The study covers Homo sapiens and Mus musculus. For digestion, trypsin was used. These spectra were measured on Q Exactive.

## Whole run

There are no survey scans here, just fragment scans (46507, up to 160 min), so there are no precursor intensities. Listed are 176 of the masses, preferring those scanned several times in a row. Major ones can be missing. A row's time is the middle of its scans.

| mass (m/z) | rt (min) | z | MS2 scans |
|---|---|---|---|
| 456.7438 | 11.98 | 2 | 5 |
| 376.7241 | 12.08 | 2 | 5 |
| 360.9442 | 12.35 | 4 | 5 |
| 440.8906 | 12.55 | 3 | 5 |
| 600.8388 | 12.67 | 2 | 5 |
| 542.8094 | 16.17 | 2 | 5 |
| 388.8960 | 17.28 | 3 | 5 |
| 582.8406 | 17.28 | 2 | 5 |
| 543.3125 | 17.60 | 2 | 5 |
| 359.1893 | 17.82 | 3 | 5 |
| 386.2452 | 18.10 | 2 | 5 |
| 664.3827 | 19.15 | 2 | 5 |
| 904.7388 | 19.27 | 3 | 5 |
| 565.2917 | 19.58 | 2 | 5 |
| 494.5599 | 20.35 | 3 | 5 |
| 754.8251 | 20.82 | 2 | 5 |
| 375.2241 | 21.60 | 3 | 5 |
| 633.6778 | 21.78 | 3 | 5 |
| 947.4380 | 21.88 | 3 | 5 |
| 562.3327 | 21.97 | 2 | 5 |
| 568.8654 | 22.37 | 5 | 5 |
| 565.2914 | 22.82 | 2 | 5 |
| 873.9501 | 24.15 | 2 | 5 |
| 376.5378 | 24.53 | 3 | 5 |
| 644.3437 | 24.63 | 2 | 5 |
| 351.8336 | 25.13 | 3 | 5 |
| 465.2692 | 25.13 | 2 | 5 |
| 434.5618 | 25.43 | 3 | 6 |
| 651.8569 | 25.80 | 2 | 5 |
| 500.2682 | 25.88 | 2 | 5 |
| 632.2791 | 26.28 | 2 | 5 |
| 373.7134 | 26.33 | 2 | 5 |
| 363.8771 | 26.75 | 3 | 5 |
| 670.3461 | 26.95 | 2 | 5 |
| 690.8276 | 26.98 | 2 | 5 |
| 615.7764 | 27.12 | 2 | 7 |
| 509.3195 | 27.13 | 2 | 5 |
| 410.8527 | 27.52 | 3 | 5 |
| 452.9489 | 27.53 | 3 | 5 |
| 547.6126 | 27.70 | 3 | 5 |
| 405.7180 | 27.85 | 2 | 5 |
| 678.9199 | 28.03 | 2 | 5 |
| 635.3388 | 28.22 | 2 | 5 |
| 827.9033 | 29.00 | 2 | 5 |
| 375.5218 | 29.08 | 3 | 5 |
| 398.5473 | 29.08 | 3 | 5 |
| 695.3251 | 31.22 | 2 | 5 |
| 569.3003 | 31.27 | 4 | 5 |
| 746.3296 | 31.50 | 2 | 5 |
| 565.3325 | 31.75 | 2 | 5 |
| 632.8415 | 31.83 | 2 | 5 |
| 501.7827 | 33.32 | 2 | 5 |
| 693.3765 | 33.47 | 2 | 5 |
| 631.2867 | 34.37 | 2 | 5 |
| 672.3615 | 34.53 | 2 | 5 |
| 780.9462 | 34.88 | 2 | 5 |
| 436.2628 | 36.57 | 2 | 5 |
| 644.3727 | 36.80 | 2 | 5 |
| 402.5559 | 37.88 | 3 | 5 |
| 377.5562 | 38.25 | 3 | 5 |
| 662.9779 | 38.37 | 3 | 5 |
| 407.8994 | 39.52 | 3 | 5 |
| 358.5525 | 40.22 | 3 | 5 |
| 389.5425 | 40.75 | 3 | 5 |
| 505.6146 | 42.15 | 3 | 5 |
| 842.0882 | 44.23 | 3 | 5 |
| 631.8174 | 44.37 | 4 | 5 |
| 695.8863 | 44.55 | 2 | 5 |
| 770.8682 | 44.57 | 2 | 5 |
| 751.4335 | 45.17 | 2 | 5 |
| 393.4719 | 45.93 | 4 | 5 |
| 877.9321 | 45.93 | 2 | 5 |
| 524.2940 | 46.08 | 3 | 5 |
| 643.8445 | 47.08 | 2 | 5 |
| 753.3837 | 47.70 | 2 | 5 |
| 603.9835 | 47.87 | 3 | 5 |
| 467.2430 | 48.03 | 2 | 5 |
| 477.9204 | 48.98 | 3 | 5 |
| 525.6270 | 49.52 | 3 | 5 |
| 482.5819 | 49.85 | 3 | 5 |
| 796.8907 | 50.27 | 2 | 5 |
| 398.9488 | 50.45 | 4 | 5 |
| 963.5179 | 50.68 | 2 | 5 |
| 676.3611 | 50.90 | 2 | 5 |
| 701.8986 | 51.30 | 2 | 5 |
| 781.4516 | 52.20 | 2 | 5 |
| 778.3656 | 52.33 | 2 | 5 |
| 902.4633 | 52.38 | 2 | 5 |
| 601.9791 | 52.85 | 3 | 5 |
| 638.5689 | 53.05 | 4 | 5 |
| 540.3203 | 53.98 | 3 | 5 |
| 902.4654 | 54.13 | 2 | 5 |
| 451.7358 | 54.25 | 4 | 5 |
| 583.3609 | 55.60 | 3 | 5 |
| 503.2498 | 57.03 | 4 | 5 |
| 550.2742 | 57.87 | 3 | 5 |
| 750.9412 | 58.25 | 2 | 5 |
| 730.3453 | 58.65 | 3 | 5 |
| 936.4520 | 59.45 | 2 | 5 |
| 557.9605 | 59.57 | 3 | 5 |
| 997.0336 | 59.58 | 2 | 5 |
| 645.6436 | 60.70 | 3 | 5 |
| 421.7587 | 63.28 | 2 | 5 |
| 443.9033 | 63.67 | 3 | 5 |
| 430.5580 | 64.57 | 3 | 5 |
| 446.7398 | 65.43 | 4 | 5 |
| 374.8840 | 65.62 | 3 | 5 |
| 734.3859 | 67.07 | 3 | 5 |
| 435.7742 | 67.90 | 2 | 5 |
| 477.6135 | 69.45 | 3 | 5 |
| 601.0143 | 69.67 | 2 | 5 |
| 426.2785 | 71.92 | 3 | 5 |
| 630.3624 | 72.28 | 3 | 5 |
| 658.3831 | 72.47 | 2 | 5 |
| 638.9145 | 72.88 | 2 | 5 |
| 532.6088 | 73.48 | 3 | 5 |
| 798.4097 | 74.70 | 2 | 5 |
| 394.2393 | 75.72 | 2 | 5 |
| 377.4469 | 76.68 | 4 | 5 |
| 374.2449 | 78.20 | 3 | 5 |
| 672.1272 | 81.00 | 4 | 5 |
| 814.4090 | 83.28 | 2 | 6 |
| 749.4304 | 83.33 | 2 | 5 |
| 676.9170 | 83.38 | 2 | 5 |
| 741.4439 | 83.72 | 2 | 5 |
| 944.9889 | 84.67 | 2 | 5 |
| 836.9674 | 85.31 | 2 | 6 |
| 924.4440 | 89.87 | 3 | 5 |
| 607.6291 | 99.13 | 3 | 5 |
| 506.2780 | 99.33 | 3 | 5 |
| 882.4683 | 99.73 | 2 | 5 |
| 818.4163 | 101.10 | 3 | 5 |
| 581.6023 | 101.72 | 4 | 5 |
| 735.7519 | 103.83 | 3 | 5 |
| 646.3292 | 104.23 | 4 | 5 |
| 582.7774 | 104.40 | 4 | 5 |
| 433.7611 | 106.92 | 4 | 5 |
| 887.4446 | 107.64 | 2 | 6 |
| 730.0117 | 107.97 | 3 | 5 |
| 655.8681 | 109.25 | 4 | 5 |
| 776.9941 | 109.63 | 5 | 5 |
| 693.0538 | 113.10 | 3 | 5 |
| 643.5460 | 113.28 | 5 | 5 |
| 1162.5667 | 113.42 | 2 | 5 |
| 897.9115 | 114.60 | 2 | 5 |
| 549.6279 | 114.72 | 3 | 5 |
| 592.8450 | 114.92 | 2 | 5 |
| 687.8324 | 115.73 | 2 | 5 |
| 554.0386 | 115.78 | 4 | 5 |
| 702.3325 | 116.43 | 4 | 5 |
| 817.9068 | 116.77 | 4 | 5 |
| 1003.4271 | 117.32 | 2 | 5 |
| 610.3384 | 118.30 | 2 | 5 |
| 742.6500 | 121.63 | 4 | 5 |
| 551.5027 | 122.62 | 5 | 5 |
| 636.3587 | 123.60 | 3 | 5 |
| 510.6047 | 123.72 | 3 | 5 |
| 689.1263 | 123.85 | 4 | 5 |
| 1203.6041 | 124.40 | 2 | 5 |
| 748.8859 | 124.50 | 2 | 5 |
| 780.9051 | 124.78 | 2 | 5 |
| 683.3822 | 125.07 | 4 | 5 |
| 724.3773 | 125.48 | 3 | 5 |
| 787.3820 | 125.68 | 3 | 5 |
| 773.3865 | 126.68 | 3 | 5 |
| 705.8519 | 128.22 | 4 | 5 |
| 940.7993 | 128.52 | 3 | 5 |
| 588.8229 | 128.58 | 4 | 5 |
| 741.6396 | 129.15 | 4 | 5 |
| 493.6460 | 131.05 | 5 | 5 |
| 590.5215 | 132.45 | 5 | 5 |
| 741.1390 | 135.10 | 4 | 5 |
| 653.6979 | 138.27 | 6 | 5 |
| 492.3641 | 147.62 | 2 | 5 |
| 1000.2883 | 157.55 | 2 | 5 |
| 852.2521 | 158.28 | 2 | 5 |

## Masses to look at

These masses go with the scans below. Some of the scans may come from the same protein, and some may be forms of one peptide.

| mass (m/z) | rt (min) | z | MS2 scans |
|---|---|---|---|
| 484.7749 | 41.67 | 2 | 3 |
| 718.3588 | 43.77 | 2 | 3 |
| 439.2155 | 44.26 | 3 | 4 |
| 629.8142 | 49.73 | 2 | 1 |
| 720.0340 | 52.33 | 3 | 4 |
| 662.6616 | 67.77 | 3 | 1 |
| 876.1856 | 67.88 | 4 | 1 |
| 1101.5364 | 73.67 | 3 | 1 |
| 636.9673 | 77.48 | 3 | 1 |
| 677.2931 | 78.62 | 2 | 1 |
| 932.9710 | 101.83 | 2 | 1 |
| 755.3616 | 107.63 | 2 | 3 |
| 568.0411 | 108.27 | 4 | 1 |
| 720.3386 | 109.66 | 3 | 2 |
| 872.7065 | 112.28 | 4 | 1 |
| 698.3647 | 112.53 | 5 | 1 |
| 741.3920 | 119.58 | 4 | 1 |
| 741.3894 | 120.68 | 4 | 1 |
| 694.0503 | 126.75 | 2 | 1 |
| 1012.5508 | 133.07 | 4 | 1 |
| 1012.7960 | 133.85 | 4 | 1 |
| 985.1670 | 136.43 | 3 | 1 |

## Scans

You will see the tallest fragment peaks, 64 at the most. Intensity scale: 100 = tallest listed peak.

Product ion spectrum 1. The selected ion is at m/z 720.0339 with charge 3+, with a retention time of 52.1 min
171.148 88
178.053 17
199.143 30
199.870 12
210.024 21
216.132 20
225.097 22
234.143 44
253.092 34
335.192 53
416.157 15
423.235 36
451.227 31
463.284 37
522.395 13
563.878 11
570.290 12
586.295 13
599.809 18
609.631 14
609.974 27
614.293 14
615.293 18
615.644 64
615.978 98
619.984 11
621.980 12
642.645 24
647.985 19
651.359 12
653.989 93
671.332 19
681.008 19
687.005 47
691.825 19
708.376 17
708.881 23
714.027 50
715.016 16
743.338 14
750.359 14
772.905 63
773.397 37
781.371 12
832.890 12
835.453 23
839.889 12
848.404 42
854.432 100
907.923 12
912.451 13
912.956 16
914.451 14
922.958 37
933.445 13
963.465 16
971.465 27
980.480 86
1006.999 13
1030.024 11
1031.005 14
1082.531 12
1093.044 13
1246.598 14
Peptide candidates: {"VVDHYENPRNVGSLDKTSK": 0.99}
Assignments:
  171.148 a2
  199.143 b2
  216.132 y2-H2O
  225.097 internal DH-CO
  234.143 y2
  253.092 internal DH
  335.192 y3
  416.157 internal DHY
  423.235 a4
  451.227 b4
  463.284 y4
  586.295 a5
  614.293 b5
  615.644 y16+++
  615.978 y16+++ 13C
  651.359 y12++
  653.989 y17+++
  687.005 y18+++
  708.376 y13++
  708.881 y13++ 13C
  714.027 parent-H2O+++
  743.338 b6
  772.905 y14++
  835.453 y8
  839.889 b15-NH3++
  848.404 b15++
  854.432 y15++
  912.451 b16++
  912.956 b16++ 13C
  914.451 y16-NH3++
  922.958 y16++
  971.465 y17-H2O++
  980.480 y17++
  1030.024 y18++

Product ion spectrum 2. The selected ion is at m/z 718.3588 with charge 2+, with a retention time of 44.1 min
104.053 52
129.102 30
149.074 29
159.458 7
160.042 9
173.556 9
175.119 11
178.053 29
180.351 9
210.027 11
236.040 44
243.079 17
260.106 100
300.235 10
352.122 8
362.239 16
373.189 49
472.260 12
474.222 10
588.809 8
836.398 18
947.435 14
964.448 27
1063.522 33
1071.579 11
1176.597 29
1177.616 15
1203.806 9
Peptide candidates: {"MQLVQESEEKKS": 0.90}
Assignments:
  104.053 imm. M
  243.079 b2-NH3
  260.106 b2
  362.239 y3
  373.189 b3
  472.260 b4
  474.222 y8-NH3++
  588.809 y10++
  836.398 y7
  947.435 y8-NH3
  964.448 y8
  1063.522 y9
  1176.597 y10

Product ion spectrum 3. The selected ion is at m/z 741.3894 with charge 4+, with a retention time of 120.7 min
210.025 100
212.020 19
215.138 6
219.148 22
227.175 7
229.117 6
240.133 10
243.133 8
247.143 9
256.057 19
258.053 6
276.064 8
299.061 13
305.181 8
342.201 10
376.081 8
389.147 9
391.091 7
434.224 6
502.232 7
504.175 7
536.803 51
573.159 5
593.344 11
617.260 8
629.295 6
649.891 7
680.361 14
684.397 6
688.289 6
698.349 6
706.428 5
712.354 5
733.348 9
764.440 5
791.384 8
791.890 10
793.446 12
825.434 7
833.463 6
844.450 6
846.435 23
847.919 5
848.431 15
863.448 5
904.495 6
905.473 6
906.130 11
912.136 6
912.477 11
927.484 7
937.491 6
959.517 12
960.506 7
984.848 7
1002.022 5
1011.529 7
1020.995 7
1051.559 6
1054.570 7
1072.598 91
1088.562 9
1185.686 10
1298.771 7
Peptide candidates: {"AKVYEGSILEADC[Carbamidomethyl]DILIPAASEKQLTK": 0.90}
Assignments:
  240.133 internal PAA
  342.201 internal DIL
  389.147 internal C[Carbamidomethyl]DI
  391.091 internal DC[Carbamidomethyl]D
  502.232 internal C[Carbamidomethyl]DIL
  504.175 internal DC[Carbamidomethyl]DI
  536.803 y10++
  593.344 y11++
  649.891 y12++
  706.428 y13++
  825.434 b23+++
  833.463 y7
  904.495 y8
  1054.570 y10-H2O
  1072.598 y10
  1185.686 y11
  1298.771 y12

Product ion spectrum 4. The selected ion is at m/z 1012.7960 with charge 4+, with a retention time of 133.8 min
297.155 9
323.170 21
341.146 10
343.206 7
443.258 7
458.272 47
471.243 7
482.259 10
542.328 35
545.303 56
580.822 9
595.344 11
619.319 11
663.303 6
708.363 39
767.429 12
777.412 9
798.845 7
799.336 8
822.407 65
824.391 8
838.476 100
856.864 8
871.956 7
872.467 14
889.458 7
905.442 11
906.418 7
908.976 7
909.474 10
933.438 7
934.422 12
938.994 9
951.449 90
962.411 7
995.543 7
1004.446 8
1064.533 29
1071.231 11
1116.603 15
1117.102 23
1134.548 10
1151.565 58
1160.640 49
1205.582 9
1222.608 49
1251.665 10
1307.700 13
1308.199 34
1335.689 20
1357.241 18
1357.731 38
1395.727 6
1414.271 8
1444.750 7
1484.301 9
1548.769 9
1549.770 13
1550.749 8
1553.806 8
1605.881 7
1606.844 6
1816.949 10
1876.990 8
Peptide candidates: {"VKATAAPAGAPPQPQDLEFTKLPN[Deamidated]GLVIASLENYSPVSR": 0.80}
Assignments:
  297.155 internal APAG
  323.170 internal PPQ
  341.146 internal PQD
  343.206 y3-H2O
  458.272 y4
  482.259 internal PN[Deamidated]GLV
  542.328 b6
  545.303 y5
  580.822 b13++
  595.344 internal PN[Deamidated]GLVI
  663.303 internal PPQPQD
  708.363 y6
  822.407 y7
  838.476 b10
  871.956 b18++
  908.976 y17++
  909.474 y17++ 13C
  933.438 y8-H2O
  934.422 y8-NH3
  951.449 y8
  995.543 b30+++
  1064.533 y9
  1116.603 b22++
  1117.102 b22++ 13C
  1134.548 y10-NH3
  1151.565 y10
  1160.640 b13
  1205.582 y11-NH3
  1222.608 y11
  1307.700 b26++
  1308.199 b26++ 13C
  1335.689 y12
  1357.241 b27++
  1357.731 b27++ 13C
  1444.750 y26++
  1484.301 b30-NH3++
  1816.949 y17

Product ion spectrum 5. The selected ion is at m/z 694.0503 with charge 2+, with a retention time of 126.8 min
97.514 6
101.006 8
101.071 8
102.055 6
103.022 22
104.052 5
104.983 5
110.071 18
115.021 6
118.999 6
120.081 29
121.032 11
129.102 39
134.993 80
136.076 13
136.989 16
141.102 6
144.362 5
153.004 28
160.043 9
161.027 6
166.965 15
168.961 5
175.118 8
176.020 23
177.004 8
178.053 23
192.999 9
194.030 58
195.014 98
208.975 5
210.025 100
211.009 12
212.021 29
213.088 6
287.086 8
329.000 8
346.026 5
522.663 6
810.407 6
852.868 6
Peptide candidates: unidentified

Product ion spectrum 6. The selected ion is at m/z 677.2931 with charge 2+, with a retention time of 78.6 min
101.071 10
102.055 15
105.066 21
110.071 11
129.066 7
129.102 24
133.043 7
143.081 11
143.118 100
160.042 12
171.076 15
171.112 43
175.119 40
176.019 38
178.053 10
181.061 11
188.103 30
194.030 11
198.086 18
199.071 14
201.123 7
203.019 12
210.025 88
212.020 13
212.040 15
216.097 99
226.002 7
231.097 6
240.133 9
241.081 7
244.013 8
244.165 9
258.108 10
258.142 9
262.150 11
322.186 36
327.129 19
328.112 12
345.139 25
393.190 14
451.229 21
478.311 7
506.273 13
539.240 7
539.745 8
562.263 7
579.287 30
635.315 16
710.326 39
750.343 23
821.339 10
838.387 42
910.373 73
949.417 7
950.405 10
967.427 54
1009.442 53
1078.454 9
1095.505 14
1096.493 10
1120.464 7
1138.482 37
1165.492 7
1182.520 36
Peptide candidates: {"NTEVC[Carbamidomethyl]DELMSR": 0.99}
Assignments:
  102.055 imm. E
  133.043 imm. C(cam)
  175.119 y1
  188.103 a2
  198.086 b2-H2O
  199.071 b2-NH3
  216.097 b2
  262.150 y2
  327.129 b3-H2O
  328.112 b3-NH3
  345.139 b3
  393.190 y3
  506.273 y4
  635.315 y5
  750.343 y6
  910.373 y7
  1009.442 y8
  1120.464 y9-H2O
  1138.482 y9

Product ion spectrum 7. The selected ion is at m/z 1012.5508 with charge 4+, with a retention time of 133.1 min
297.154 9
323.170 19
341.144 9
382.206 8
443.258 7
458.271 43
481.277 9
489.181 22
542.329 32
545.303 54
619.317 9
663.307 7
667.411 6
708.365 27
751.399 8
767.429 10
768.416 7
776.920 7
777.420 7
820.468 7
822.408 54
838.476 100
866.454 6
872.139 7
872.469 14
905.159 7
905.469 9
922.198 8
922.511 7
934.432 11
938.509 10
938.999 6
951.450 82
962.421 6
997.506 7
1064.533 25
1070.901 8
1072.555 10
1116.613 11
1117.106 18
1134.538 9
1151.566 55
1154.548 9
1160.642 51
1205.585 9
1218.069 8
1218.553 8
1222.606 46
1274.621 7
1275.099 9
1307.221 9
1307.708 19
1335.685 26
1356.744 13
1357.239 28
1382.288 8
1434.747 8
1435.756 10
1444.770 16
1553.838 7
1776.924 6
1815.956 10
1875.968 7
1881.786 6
Peptide candidates: {"VKATAAPAGAPPQPQDLEFTKLPNGLVIASLENYSPVSR": 0.90}
Assignments:
  297.154 internal APAG
  323.170 internal PPQ
  341.144 internal PQD
  382.206 internal LPNG
  458.271 y4
  481.277 internal PNGLV
  542.329 b6
  545.303 y5
  663.307 internal PPQPQD
  708.365 y6
  820.468 b10-H2O
  822.408 y7
  838.476 b10
  934.432 y8-NH3
  951.450 y8
  1064.533 y9
  1134.538 y10-NH3
  1151.566 y10
  1160.642 b13
  1205.585 y11-NH3
  1222.606 y11
  1335.685 y12
  1356.744 b27++
  1357.239 b27++ 13C
  1434.747 y13
  1435.756 y26-NH3++
  1815.956 y17

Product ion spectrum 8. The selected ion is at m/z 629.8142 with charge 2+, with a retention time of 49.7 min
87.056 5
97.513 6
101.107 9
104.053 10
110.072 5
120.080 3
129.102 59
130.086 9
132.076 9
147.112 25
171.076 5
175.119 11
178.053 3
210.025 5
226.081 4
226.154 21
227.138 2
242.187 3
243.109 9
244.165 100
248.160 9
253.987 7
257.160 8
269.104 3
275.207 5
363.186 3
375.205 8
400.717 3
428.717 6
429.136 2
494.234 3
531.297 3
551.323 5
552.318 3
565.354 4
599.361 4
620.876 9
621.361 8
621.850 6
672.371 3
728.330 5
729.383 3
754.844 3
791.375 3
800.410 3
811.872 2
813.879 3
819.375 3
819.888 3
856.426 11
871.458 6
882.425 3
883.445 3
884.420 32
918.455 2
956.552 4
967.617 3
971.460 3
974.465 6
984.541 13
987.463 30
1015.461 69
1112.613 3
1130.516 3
Peptide candidates: {"GGGIGDRDGVMPK": 0.90}
Assignments:
  87.056 a2
  101.107 imm. K
  104.053 imm. M
  129.102 y1-H2O
  130.086 y1-NH3
  147.112 y1
  226.154 y2-H2O
  227.138 y2-NH3
  244.165 y2
  375.205 y3
  531.297 y5
  728.330 b8
  856.426 a10
  884.420 b10
  974.465 y9
  987.463 a11
  1015.461 b11

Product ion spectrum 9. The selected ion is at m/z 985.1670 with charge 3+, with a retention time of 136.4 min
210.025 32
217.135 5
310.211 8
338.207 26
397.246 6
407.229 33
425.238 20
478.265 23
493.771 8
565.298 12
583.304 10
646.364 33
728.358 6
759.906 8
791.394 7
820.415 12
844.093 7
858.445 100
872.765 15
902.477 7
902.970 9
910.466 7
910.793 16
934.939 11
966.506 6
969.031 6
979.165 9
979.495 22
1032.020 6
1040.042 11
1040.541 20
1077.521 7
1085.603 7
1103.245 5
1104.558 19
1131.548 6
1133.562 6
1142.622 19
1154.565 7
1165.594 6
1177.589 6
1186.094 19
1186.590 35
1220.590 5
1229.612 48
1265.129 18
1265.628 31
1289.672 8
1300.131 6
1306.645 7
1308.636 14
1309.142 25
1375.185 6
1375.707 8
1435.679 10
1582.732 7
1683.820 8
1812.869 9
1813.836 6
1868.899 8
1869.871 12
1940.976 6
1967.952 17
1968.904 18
Peptide candidates: {"[Gln->pyro-Glu]-QLLSASYEFQREFTQGVKPDWTIAR": 0.99}
Assignments:
  310.211 a3
  338.207 b3
  397.246 a4
  407.229 b4-H2O
  425.238 b4
  478.265 b5-H2O
  493.771 y8++
  565.298 b6-H2O
  583.304 b6
  646.364 y5
  728.358 b7-H2O
  759.906 y13++
  858.445 y7
  872.765 y22+++
  902.477 y15++
  934.939 b16++
  966.506 y16++
  979.165 parent-H2O+++
  979.495 parent-NH3+++
  1040.042 y17++
  1040.541 y17++ 13C
  1085.603 y9
  1104.558 y18++
  1142.622 y10
  1154.565 b20++
  1177.589 y19-NH3++
  1186.094 y19++
  1186.590 y19++ 13C
  1220.590 y20-H2O++
  1229.612 y20++
  1265.129 y21++
  1265.628 y21++ 13C
  1300.131 y22-NH3++
  1306.645 b11
  1308.636 y22++
  1309.142 y22++ 13C
  1435.679 b12
  1582.732 b13
  1683.820 b14
  1868.899 b16
  1967.952 b17

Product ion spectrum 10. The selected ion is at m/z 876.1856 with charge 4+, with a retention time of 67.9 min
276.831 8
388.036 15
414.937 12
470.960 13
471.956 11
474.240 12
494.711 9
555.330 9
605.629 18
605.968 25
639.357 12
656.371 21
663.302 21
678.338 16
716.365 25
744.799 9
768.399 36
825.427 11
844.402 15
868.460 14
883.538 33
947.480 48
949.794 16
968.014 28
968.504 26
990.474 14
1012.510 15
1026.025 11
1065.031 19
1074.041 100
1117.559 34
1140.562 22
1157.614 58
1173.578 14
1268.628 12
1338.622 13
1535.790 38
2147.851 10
Peptide candidates: {"AKVQQTPDGSQQSPDGTQLPSGHPLPATSQGTASK": 0.90}
Assignments:
  474.240 y10++
  555.330 b5
  639.357 b6-NH3
  656.371 b6
  678.338 y7
  716.365 y22+++
  768.399 y16++
  868.460 b8
  947.480 y10
  968.014 y20++
  1012.510 b10
  1065.031 y22-H2O++
  1074.041 y22++
  1117.559 y23++
  1140.562 b11
  1157.614 y12
  1268.628 b12
  1338.622 b13-NH3
  1535.790 y16

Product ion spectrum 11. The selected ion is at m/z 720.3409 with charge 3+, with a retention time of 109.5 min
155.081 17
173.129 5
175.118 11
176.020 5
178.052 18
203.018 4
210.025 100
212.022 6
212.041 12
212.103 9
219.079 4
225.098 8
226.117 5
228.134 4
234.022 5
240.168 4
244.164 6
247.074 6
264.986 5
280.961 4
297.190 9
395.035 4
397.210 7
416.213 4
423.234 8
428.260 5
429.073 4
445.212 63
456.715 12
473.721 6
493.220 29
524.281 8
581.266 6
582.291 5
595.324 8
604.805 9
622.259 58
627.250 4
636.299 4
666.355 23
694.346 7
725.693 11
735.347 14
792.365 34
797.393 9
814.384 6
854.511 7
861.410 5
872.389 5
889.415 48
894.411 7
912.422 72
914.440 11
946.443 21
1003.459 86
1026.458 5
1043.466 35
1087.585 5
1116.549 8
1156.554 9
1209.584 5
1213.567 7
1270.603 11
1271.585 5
Peptide candidates: {"TAIHTAAMDMLGGPGIESQCR": 0.99}
Assignments:
  155.081 b2-H2O
  175.118 y1
  212.103 internal GGP
  219.079 internal MD-CO
  228.134 internal LGG
  247.074 internal MD
  397.210 internal PGIE
  423.234 b4
  445.212 y8++
  456.715 b9++
  473.721 y9++
  493.220 y4
  524.281 b5
  595.324 b6
  622.259 y5
  666.355 b7
  735.347 y6
  792.365 y7
  797.393 b8
  872.389 y8-NH3
  889.415 y8
  894.411 b9-H2O
  912.422 b9
  946.443 y9
  1003.459 y10
  1043.466 b10
  1116.549 y11
  1156.554 b11
  1213.567 b12
  1270.603 b13

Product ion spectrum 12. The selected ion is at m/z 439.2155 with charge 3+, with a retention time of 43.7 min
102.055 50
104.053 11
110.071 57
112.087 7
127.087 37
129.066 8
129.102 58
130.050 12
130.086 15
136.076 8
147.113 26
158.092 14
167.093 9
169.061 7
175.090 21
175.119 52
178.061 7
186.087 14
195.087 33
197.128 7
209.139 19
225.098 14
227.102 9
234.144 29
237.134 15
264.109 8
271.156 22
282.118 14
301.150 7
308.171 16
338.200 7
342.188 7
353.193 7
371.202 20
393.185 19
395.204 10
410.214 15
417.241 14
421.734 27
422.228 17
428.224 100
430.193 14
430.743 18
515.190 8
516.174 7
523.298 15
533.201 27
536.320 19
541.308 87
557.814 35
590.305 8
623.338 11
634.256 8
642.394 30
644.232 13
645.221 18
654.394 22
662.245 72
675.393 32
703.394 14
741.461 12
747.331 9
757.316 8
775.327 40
Peptide candidates: not identified

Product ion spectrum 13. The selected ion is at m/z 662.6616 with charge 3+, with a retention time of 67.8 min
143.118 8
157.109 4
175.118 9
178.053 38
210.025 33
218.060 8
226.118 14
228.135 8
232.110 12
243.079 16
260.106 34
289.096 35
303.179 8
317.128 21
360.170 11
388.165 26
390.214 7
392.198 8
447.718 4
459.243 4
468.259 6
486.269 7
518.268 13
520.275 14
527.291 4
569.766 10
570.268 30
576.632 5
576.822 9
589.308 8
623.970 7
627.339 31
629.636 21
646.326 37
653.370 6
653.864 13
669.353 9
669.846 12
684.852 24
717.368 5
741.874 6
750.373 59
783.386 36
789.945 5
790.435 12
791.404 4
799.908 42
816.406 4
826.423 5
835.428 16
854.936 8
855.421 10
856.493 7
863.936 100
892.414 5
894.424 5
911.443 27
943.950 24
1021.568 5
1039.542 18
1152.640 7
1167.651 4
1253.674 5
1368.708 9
Peptide candidates: {"VC[Carbamidomethyl]GAVMDTLKQHGAGAGGTR": 0.99}
Assignments:
  157.109 y1-H2O
  175.118 y1
  218.060 internal C[Carbamidomethyl]G
  228.135 internal GAV
  232.110 a2
  260.106 b2
  289.096 internal C[Carbamidomethyl]GA
  317.128 b3
  360.170 a4
  388.165 b4
  390.214 y4
  392.198 y9++
  447.718 y10-NH3++
  518.268 y6
  520.275 y11++
  576.822 y12++
  589.308 y7
  627.339 y13++
  629.636 y19+++
  646.326 y8
  684.852 y14++
  750.373 y15++
  783.386 y9
  791.404 y16-NH3++
  799.908 y16++
  826.423 y17-H2O++
  835.428 y17++
  854.936 y18-H2O++
  855.421 y18-NH3++
  863.936 y18++
  894.424 y10-NH3
  911.443 y10
  943.950 y19++
  1039.542 y11
  1253.674 y13
  1368.708 y14

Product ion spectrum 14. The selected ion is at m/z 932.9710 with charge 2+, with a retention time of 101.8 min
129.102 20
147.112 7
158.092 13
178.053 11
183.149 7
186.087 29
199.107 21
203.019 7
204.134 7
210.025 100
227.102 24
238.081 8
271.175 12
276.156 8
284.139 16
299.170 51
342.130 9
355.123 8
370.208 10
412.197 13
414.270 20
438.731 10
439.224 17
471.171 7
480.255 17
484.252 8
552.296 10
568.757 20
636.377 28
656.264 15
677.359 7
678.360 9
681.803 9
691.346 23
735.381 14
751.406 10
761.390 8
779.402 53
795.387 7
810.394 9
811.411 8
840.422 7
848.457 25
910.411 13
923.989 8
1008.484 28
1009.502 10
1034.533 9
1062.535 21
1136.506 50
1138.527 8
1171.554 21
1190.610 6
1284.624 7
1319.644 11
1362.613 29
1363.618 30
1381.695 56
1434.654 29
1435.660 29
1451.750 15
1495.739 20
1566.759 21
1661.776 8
Peptide candidates: {"NALANPLYC[Carbamidomethyl]PDYRIGK": 0.99}
Assignments:
  129.102 y1-H2O
  147.112 y1
  158.092 a2
  186.087 b2
  204.134 y2
  271.175 a3
  299.170 b3
  370.208 b4
  484.252 b5
  636.377 y5
  677.359 b7-NH3
  691.346 y11++
  751.406 y6
  840.422 y14++
  848.457 y7
  1008.484 y8
  1171.554 y9
  1284.624 y10
  1381.695 y11
  1495.739 y12
  1566.759 y13
Further peaks fit a co-eluting peptide: RPPEPTTPWQEDPEPEDENLYEK (3+, m/z 932.76): y2 276.156, b4 480.255, b7 779.402, y6 795.387, y7 910.411, b9 1062.535, y9 1136.506, b12 1434.654

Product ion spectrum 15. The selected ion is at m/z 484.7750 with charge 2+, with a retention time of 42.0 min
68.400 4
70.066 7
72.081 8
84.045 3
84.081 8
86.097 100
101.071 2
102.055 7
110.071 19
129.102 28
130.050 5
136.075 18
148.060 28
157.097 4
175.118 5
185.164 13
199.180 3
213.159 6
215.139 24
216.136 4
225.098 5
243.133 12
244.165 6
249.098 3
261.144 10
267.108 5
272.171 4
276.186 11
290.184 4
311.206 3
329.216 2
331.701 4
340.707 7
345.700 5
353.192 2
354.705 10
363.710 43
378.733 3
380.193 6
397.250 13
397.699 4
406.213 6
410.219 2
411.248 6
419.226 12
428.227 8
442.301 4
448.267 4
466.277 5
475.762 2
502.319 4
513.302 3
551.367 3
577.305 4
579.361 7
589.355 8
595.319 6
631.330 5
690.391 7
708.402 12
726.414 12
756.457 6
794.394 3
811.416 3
Peptide candidates: {"IEHSKLLE": 0.99}
Assignments:
  84.045 imm. E-H2O
  84.081 imm. K-NH3
  86.097 imm. L/I
  102.055 imm. E
  110.071 imm. H
  130.050 y1-H2O
  148.060 y1
  215.139 a2
  216.136 internal SK
  225.098 internal HS
  243.133 b2
  249.098 internal EH-H2O
  261.144 y2
  267.108 internal EH
  311.206 internal SKL-H2O
  329.216 internal SKL
  345.700 b6-H2O++
  353.192 internal HSK
  354.705 b6++
  363.710 y6++
  380.193 b3
  411.248 b7++
  419.226 y7-H2O++
  428.227 y7++
  442.301 internal SKLL
  466.277 internal HSKL
  502.319 y4
  577.305 b5-H2O
  589.355 y5
  595.319 b5
  690.391 b6-H2O
  708.402 b6
  726.414 y6

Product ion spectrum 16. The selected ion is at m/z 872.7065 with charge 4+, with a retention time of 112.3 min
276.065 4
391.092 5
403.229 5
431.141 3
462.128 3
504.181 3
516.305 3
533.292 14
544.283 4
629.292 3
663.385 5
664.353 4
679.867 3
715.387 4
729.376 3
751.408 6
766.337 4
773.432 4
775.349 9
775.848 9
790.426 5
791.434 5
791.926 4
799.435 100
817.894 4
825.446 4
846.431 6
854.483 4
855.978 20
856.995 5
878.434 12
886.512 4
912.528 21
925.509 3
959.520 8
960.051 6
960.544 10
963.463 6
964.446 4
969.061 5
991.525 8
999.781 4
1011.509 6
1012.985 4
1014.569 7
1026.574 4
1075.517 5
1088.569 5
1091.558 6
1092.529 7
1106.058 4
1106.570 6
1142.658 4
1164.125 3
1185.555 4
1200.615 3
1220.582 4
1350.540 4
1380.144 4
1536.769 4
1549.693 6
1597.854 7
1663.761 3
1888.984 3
Compared with scan 3, this peptide measures about 525.27 Da heavier. Shifted by that mass, divided by the ion's charge: scan 3's y10 to 1597.854 (y15 here), y10++ to 799.435 (y15++ here), y11++ to 855.978 (y16++ here), y12++ to 912.528 (y17++ here), y13++ to 969.061 (y18++ here).
Peptide candidates: {"AKVYEGSILEADC[Carbamidomethyl]DILIPAASEKQLTKSNAPR": 0.90}
Assignments:
  276.065 internal DC[Carbamidomethyl]
  391.092 internal DC[Carbamidomethyl]D
  462.128 internal ADC[Carbamidomethyl]D
  533.292 y15+++
  544.283 y5
  679.867 y12++
  715.387 y13++
  773.432 y7
  790.426 y15-H2O++
  799.435 y15++
  855.978 y16++
  886.512 y8
  912.528 y17++
  960.051 y18-H2O++
  960.544 y18-NH3++
  969.061 y18++
  1014.569 y9
  1026.574 y19++
  1106.570 y20++
  1142.658 y10
  1164.125 y21++
  1597.854 y15

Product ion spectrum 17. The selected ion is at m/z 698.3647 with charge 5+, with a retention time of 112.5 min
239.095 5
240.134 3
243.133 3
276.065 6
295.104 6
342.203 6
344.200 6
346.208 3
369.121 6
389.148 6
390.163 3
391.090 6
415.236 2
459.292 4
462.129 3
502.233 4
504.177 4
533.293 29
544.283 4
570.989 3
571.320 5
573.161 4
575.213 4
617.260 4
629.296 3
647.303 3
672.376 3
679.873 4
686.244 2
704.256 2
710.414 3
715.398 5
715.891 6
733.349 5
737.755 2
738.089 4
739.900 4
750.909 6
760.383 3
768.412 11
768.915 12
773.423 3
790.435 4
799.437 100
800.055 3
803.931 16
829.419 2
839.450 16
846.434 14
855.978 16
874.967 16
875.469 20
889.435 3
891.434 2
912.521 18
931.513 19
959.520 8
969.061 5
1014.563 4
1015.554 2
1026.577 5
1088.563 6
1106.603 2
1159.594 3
The same neutral mass as scan 16, in a different charge state and at about the same time. The peaks in common include that scan's y12++, y13++, y15++, y15+++, y16++, y17++, y18++ and y19++.
Peptide candidates: {"AKVYEGSILEADC[Carbamidomethyl]DILIPAASEKQLTKSNAPR": 0.90}
Assignments:
  240.134 internal PAA
  243.133 internal LE
  276.065 internal DC[Carbamidomethyl]
  342.203 internal DIL
  389.148 internal C[Carbamidomethyl]DI
  391.090 internal DC[Carbamidomethyl]D
  462.129 internal ADC[Carbamidomethyl]D
  502.233 internal C[Carbamidomethyl]DIL
  504.177 internal DC[Carbamidomethyl]DI
  533.293 y15+++
  544.283 y5
  570.989 y16+++
  571.320 y16+++ 13C
  672.376 y6
  679.873 y12++
  715.398 y13++
  750.909 y14++
  773.423 y7
  790.435 y15-H2O++
  799.437 y15++
  855.978 y16++
  889.435 b16++
  912.521 y17++
  969.061 y18++
  1014.563 y9
  1026.577 y19++
Further peaks fit a co-eluting peptide: MVLAAAGGVEHQQLLDLAQK (3+, m/z 698.05): b3 344.200, y3 346.208, b4 415.236, y4 459.292

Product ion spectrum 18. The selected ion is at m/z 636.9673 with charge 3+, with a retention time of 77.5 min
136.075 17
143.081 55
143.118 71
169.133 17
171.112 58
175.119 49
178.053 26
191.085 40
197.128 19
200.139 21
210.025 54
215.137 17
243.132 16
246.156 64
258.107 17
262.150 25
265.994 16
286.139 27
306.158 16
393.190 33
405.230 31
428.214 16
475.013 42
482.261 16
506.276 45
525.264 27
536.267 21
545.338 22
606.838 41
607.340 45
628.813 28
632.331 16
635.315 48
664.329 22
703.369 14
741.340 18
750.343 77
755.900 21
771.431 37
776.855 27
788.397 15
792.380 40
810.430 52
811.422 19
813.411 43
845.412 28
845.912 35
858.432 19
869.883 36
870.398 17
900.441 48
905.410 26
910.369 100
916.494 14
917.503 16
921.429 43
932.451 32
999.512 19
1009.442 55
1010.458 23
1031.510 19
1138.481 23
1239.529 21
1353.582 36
Compared with scan 6, the neutral mass is about 555.31 Da heavier. Recurring here: scan 6's y2, y3, y4, y5, y6, y7, y8 and y9. Shifted by that mass: that scan's b3 to 900.441 (b9 here).
Peptide candidates: {"VADAAKNTEVC[Carbamidomethyl]DELMSR": 0.99}
Assignments:
  143.081 internal AA
  143.118 a2
  171.112 b2
  175.119 y1
  200.139 internal AK
  215.137 internal EL-CO
  243.132 internal EL
  258.107 internal ADA
  262.150 y2
  286.139 b3
  393.190 y3
  428.214 b5
  506.276 y4
  635.315 y5
  741.340 y12++
  750.343 y6
  776.855 y13++
  869.883 y15++
  900.441 b9
  905.410 y16++
  910.369 y7
  999.512 b10
  1009.442 y8
  1138.481 y9
  1239.529 y10
  1353.582 y11

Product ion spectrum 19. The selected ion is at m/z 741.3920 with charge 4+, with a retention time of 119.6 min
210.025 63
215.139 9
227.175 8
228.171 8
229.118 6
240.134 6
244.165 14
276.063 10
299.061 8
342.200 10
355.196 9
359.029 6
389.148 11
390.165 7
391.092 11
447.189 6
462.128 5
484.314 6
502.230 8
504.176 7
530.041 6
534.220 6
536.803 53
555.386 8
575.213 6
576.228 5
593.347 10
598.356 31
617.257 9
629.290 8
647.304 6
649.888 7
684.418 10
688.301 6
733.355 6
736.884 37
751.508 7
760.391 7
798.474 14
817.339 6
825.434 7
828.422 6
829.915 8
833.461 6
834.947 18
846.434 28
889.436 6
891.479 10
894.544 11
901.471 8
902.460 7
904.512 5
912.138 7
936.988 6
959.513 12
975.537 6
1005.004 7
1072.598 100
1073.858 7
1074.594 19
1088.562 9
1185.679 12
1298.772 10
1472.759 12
The same precursor as scan 3. The peaks in common include that scan's y7, y8, y10, y10++, y11, y11++, y12 and y12++.
Peptide candidates: {"AKVYEGSILEADC[Carbamidomethyl]DILIPAASEKQLTK": 0.90}
Assignments:
  240.134 internal PAA
  342.200 internal DIL
  389.148 internal C[Carbamidomethyl]DI
  391.092 internal DC[Carbamidomethyl]D
  462.128 internal ADC[Carbamidomethyl]D
  502.230 internal C[Carbamidomethyl]DIL
  504.176 internal DC[Carbamidomethyl]DI
  536.803 y10++
  593.347 y11++
  649.888 y12++
  736.884 parent-H2O++++
  825.434 b23+++
  833.461 y7
  834.947 y15-H2O++
  889.436 b16++
  901.471 y16++
  904.512 y8
  936.988 y17++
  975.537 y9
  1072.598 y10
  1185.679 y11
  1298.772 y12

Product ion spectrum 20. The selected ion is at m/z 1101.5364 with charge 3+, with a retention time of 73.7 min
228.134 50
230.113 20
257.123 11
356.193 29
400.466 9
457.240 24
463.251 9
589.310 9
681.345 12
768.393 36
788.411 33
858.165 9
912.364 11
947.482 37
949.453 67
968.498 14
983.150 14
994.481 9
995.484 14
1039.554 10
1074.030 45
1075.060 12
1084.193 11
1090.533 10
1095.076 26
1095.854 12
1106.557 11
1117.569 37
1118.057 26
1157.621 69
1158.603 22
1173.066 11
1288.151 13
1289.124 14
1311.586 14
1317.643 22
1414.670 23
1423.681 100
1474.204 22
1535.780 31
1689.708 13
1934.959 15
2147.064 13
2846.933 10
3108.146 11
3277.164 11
Against scan 10, the neutral mass is about 199.13 Da lighter. Recurring here: scan 10's y10, y12, y16, y16++ and y22++. Moved by the same mass: scan 10's b6 to 457.240 (b4 here).
Peptide candidates: {"VQQTPDGSQQSPDGTQLPSGHPLPATSQGTASK": 0.90}
Assignments:
  228.134 b2
  230.113 internal QT
  257.123 internal QQ
  356.193 b3
  457.240 b4
  463.251 y5
  589.310 internal PSGHPL
  768.393 y16++
  947.482 y10
  1074.030 y22++
  1095.854 parent-NH3+++
  1157.621 y12
  1173.066 y24-NH3++
  1289.124 y26++
  1317.643 y27++
  1414.670 y29-H2O++
  1423.681 y29++
  1474.204 y30++
  1535.780 y16
  2147.064 y22

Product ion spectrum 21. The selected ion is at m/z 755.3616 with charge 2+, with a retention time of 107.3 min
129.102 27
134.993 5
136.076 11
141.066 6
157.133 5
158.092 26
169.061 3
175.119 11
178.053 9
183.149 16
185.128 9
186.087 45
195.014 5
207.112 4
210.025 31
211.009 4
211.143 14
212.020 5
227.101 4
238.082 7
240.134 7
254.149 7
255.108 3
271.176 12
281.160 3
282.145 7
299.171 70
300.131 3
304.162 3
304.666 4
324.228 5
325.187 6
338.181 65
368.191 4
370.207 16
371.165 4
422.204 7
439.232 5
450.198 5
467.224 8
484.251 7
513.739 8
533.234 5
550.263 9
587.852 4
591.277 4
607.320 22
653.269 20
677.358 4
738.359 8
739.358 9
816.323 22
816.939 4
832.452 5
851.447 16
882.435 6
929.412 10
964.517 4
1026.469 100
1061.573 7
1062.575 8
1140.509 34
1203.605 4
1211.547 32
Compared with scan 14, this peptide measures about 355.22 Da lighter. The peaks in common include scan 14's b2, b3, b4 and b5. Moved by the same mass, divided by the ion's charge: that scan's y8 to 653.269 (y5 here), y10 to 929.412 (y7 here), y11 to 1026.469 (y8 here), y11++ to 513.739 (y8++ here), y12 to 1140.509 (y9 here).
Peptide candidates: {"NALANPLYCPDYR": 0.99}
Assignments:
  136.076 imm. Y
  157.133 internal AL-CO
  158.092 a2
  169.061 b2-NH3
  175.119 y1
  183.149 internal PL-CO
  185.128 internal AL
  186.087 b2
  211.143 internal PL
  271.176 a3
  281.160 b3-H2O
  282.145 b3-NH3
  299.171 b3
  325.187 internal NPL
  338.181 y2
  370.207 b4
  467.224 b5-NH3
  484.251 b5
  513.739 y8++
  533.234 y4-NH3
  550.263 y4
  653.269 y5
  677.358 b7-NH3
  929.412 y7
  1026.469 y8
  1140.509 y9
  1211.547 y10

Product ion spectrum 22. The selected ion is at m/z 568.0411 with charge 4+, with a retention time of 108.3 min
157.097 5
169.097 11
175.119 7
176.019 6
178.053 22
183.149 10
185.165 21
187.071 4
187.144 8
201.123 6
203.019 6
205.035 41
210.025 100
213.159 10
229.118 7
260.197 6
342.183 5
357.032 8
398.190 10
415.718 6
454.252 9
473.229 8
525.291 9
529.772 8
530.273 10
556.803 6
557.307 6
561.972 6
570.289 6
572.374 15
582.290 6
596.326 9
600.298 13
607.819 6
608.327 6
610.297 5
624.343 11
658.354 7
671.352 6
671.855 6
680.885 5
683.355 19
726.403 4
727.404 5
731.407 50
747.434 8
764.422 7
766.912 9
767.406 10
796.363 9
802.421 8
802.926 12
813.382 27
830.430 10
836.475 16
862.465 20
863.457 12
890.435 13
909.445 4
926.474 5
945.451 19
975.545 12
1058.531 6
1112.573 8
Peptide candidates: {"QSRPGTADLEGVIDFSAAHAAR": 0.99}
Assignments:
  175.119 y1
  342.183 y7++
  398.190 b8-H2O++
  415.718 y8++
  454.252 y4
  473.229 y9++
  525.291 y5
  529.772 y10++
  530.273 y10++ 13C
  596.326 y6
  607.819 y12++
  610.297 b6-NH3
  683.355 y7
  796.363 b8-NH3
  813.382 b8
  830.430 y8
  909.445 b9-NH3
  926.474 b9
  945.451 y9
  1058.531 y10

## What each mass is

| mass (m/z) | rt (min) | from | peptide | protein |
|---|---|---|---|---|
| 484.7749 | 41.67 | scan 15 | IEHSKLLE | MAIP1 |
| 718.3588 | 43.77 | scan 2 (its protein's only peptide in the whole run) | MQLVQESEEKKS | PIGBOS1 (rests on one peptide) |
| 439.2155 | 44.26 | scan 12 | unknown | - |
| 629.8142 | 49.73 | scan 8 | GGGIGDRDGVMPK | ALAS1 |
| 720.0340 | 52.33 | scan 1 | VVDHYENPRNVGSLDKTSK | ISCU |
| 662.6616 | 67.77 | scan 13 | VC[Carbamidomethyl]GAVMDTLKQHGAGAGGTR | ALAS1 |
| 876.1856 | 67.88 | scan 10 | AKVQQTPDGSQQSPDGTQLPSGHPLPATSQGTASK | ALAS1 |
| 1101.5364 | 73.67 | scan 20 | VQQTPDGSQQSPDGTQLPSGHPLPATSQGTASK | ALAS1 |
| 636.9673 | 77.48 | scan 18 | VADAAKNTEVC[Carbamidomethyl]DELMSR | ALAS1 |
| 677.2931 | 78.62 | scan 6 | NTEVC[Carbamidomethyl]DELMSR | ALAS1 |
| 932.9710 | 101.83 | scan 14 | NALANPLYC[Carbamidomethyl]PDYRIGK | UQCRC2 |
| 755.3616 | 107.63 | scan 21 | NALANPLYCPDYR | UQCRC2 |
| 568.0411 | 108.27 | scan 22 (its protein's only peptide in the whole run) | QSRPGTADLEGVIDFSAAHAAR | ALKBH1 (rests on one peptide) |
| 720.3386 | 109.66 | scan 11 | TAIHTAAMDMLGGPGIESQCR | HSDL2 |
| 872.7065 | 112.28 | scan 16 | AKVYEGSILEADC[Carbamidomethyl]DILIPAASEKQLTKSNAPR | Glud1 |
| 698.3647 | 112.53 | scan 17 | AKVYEGSILEADC[Carbamidomethyl]DILIPAASEKQLTKSNAPR | Glud1 |
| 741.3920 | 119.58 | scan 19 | AKVYEGSILEADC[Carbamidomethyl]DILIPAASEKQLTK | Glud1 |
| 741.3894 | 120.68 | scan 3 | AKVYEGSILEADC[Carbamidomethyl]DILIPAASEKQLTK | Glud1 |
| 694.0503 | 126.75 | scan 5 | unknown | - |
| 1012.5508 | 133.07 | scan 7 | VKATAAPAGAPPQPQDLEFTKLPNGLVIASLENYSPVSR | UQCRC2 |
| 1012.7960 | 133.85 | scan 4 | VKATAAPAGAPPQPQDLEFTKLPN[Deamidated]GLVIASLENYSPVSR (uncertain) | UQCRC2, if the peptide is right |
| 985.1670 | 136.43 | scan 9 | [Gln->pyro-Glu]-QLLSASYEFQREFTQGVKPDWTIAR | MAIP1 |

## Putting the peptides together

- Scans 3, 16, 17 and 19: 2 peptides of Glutamate dehydrogenase 1, mitochondrial (Glud1, P26443, Mus musculus). These scans cover residues 364-395 of its 558 residues.
- Scans 6, 8, 10, 13, 18 and 20: 6 peptides of 5-aminolevulinate synthase, non-specific, mitochondrial (ALAS1, P13196). These scans cover residues 73-107, 262-281, 423-435 and 534-550 of its 640 residues.
- Scans 7, 14 and 21: 3 peptides of Cytochrome b-c1 complex subunit 2, mitochondrial (UQCRC2, P22695). These scans cover residues 22-60 and 184-199 of its 453 residues. Scan 4 may belong here too.
- Scans 9 and 15: 2 peptides of m-AAA protease-interacting protein 1, mitochondrial (MAIP1, Q8WWC4). These scans cover residues 259-291 of its 291 residues.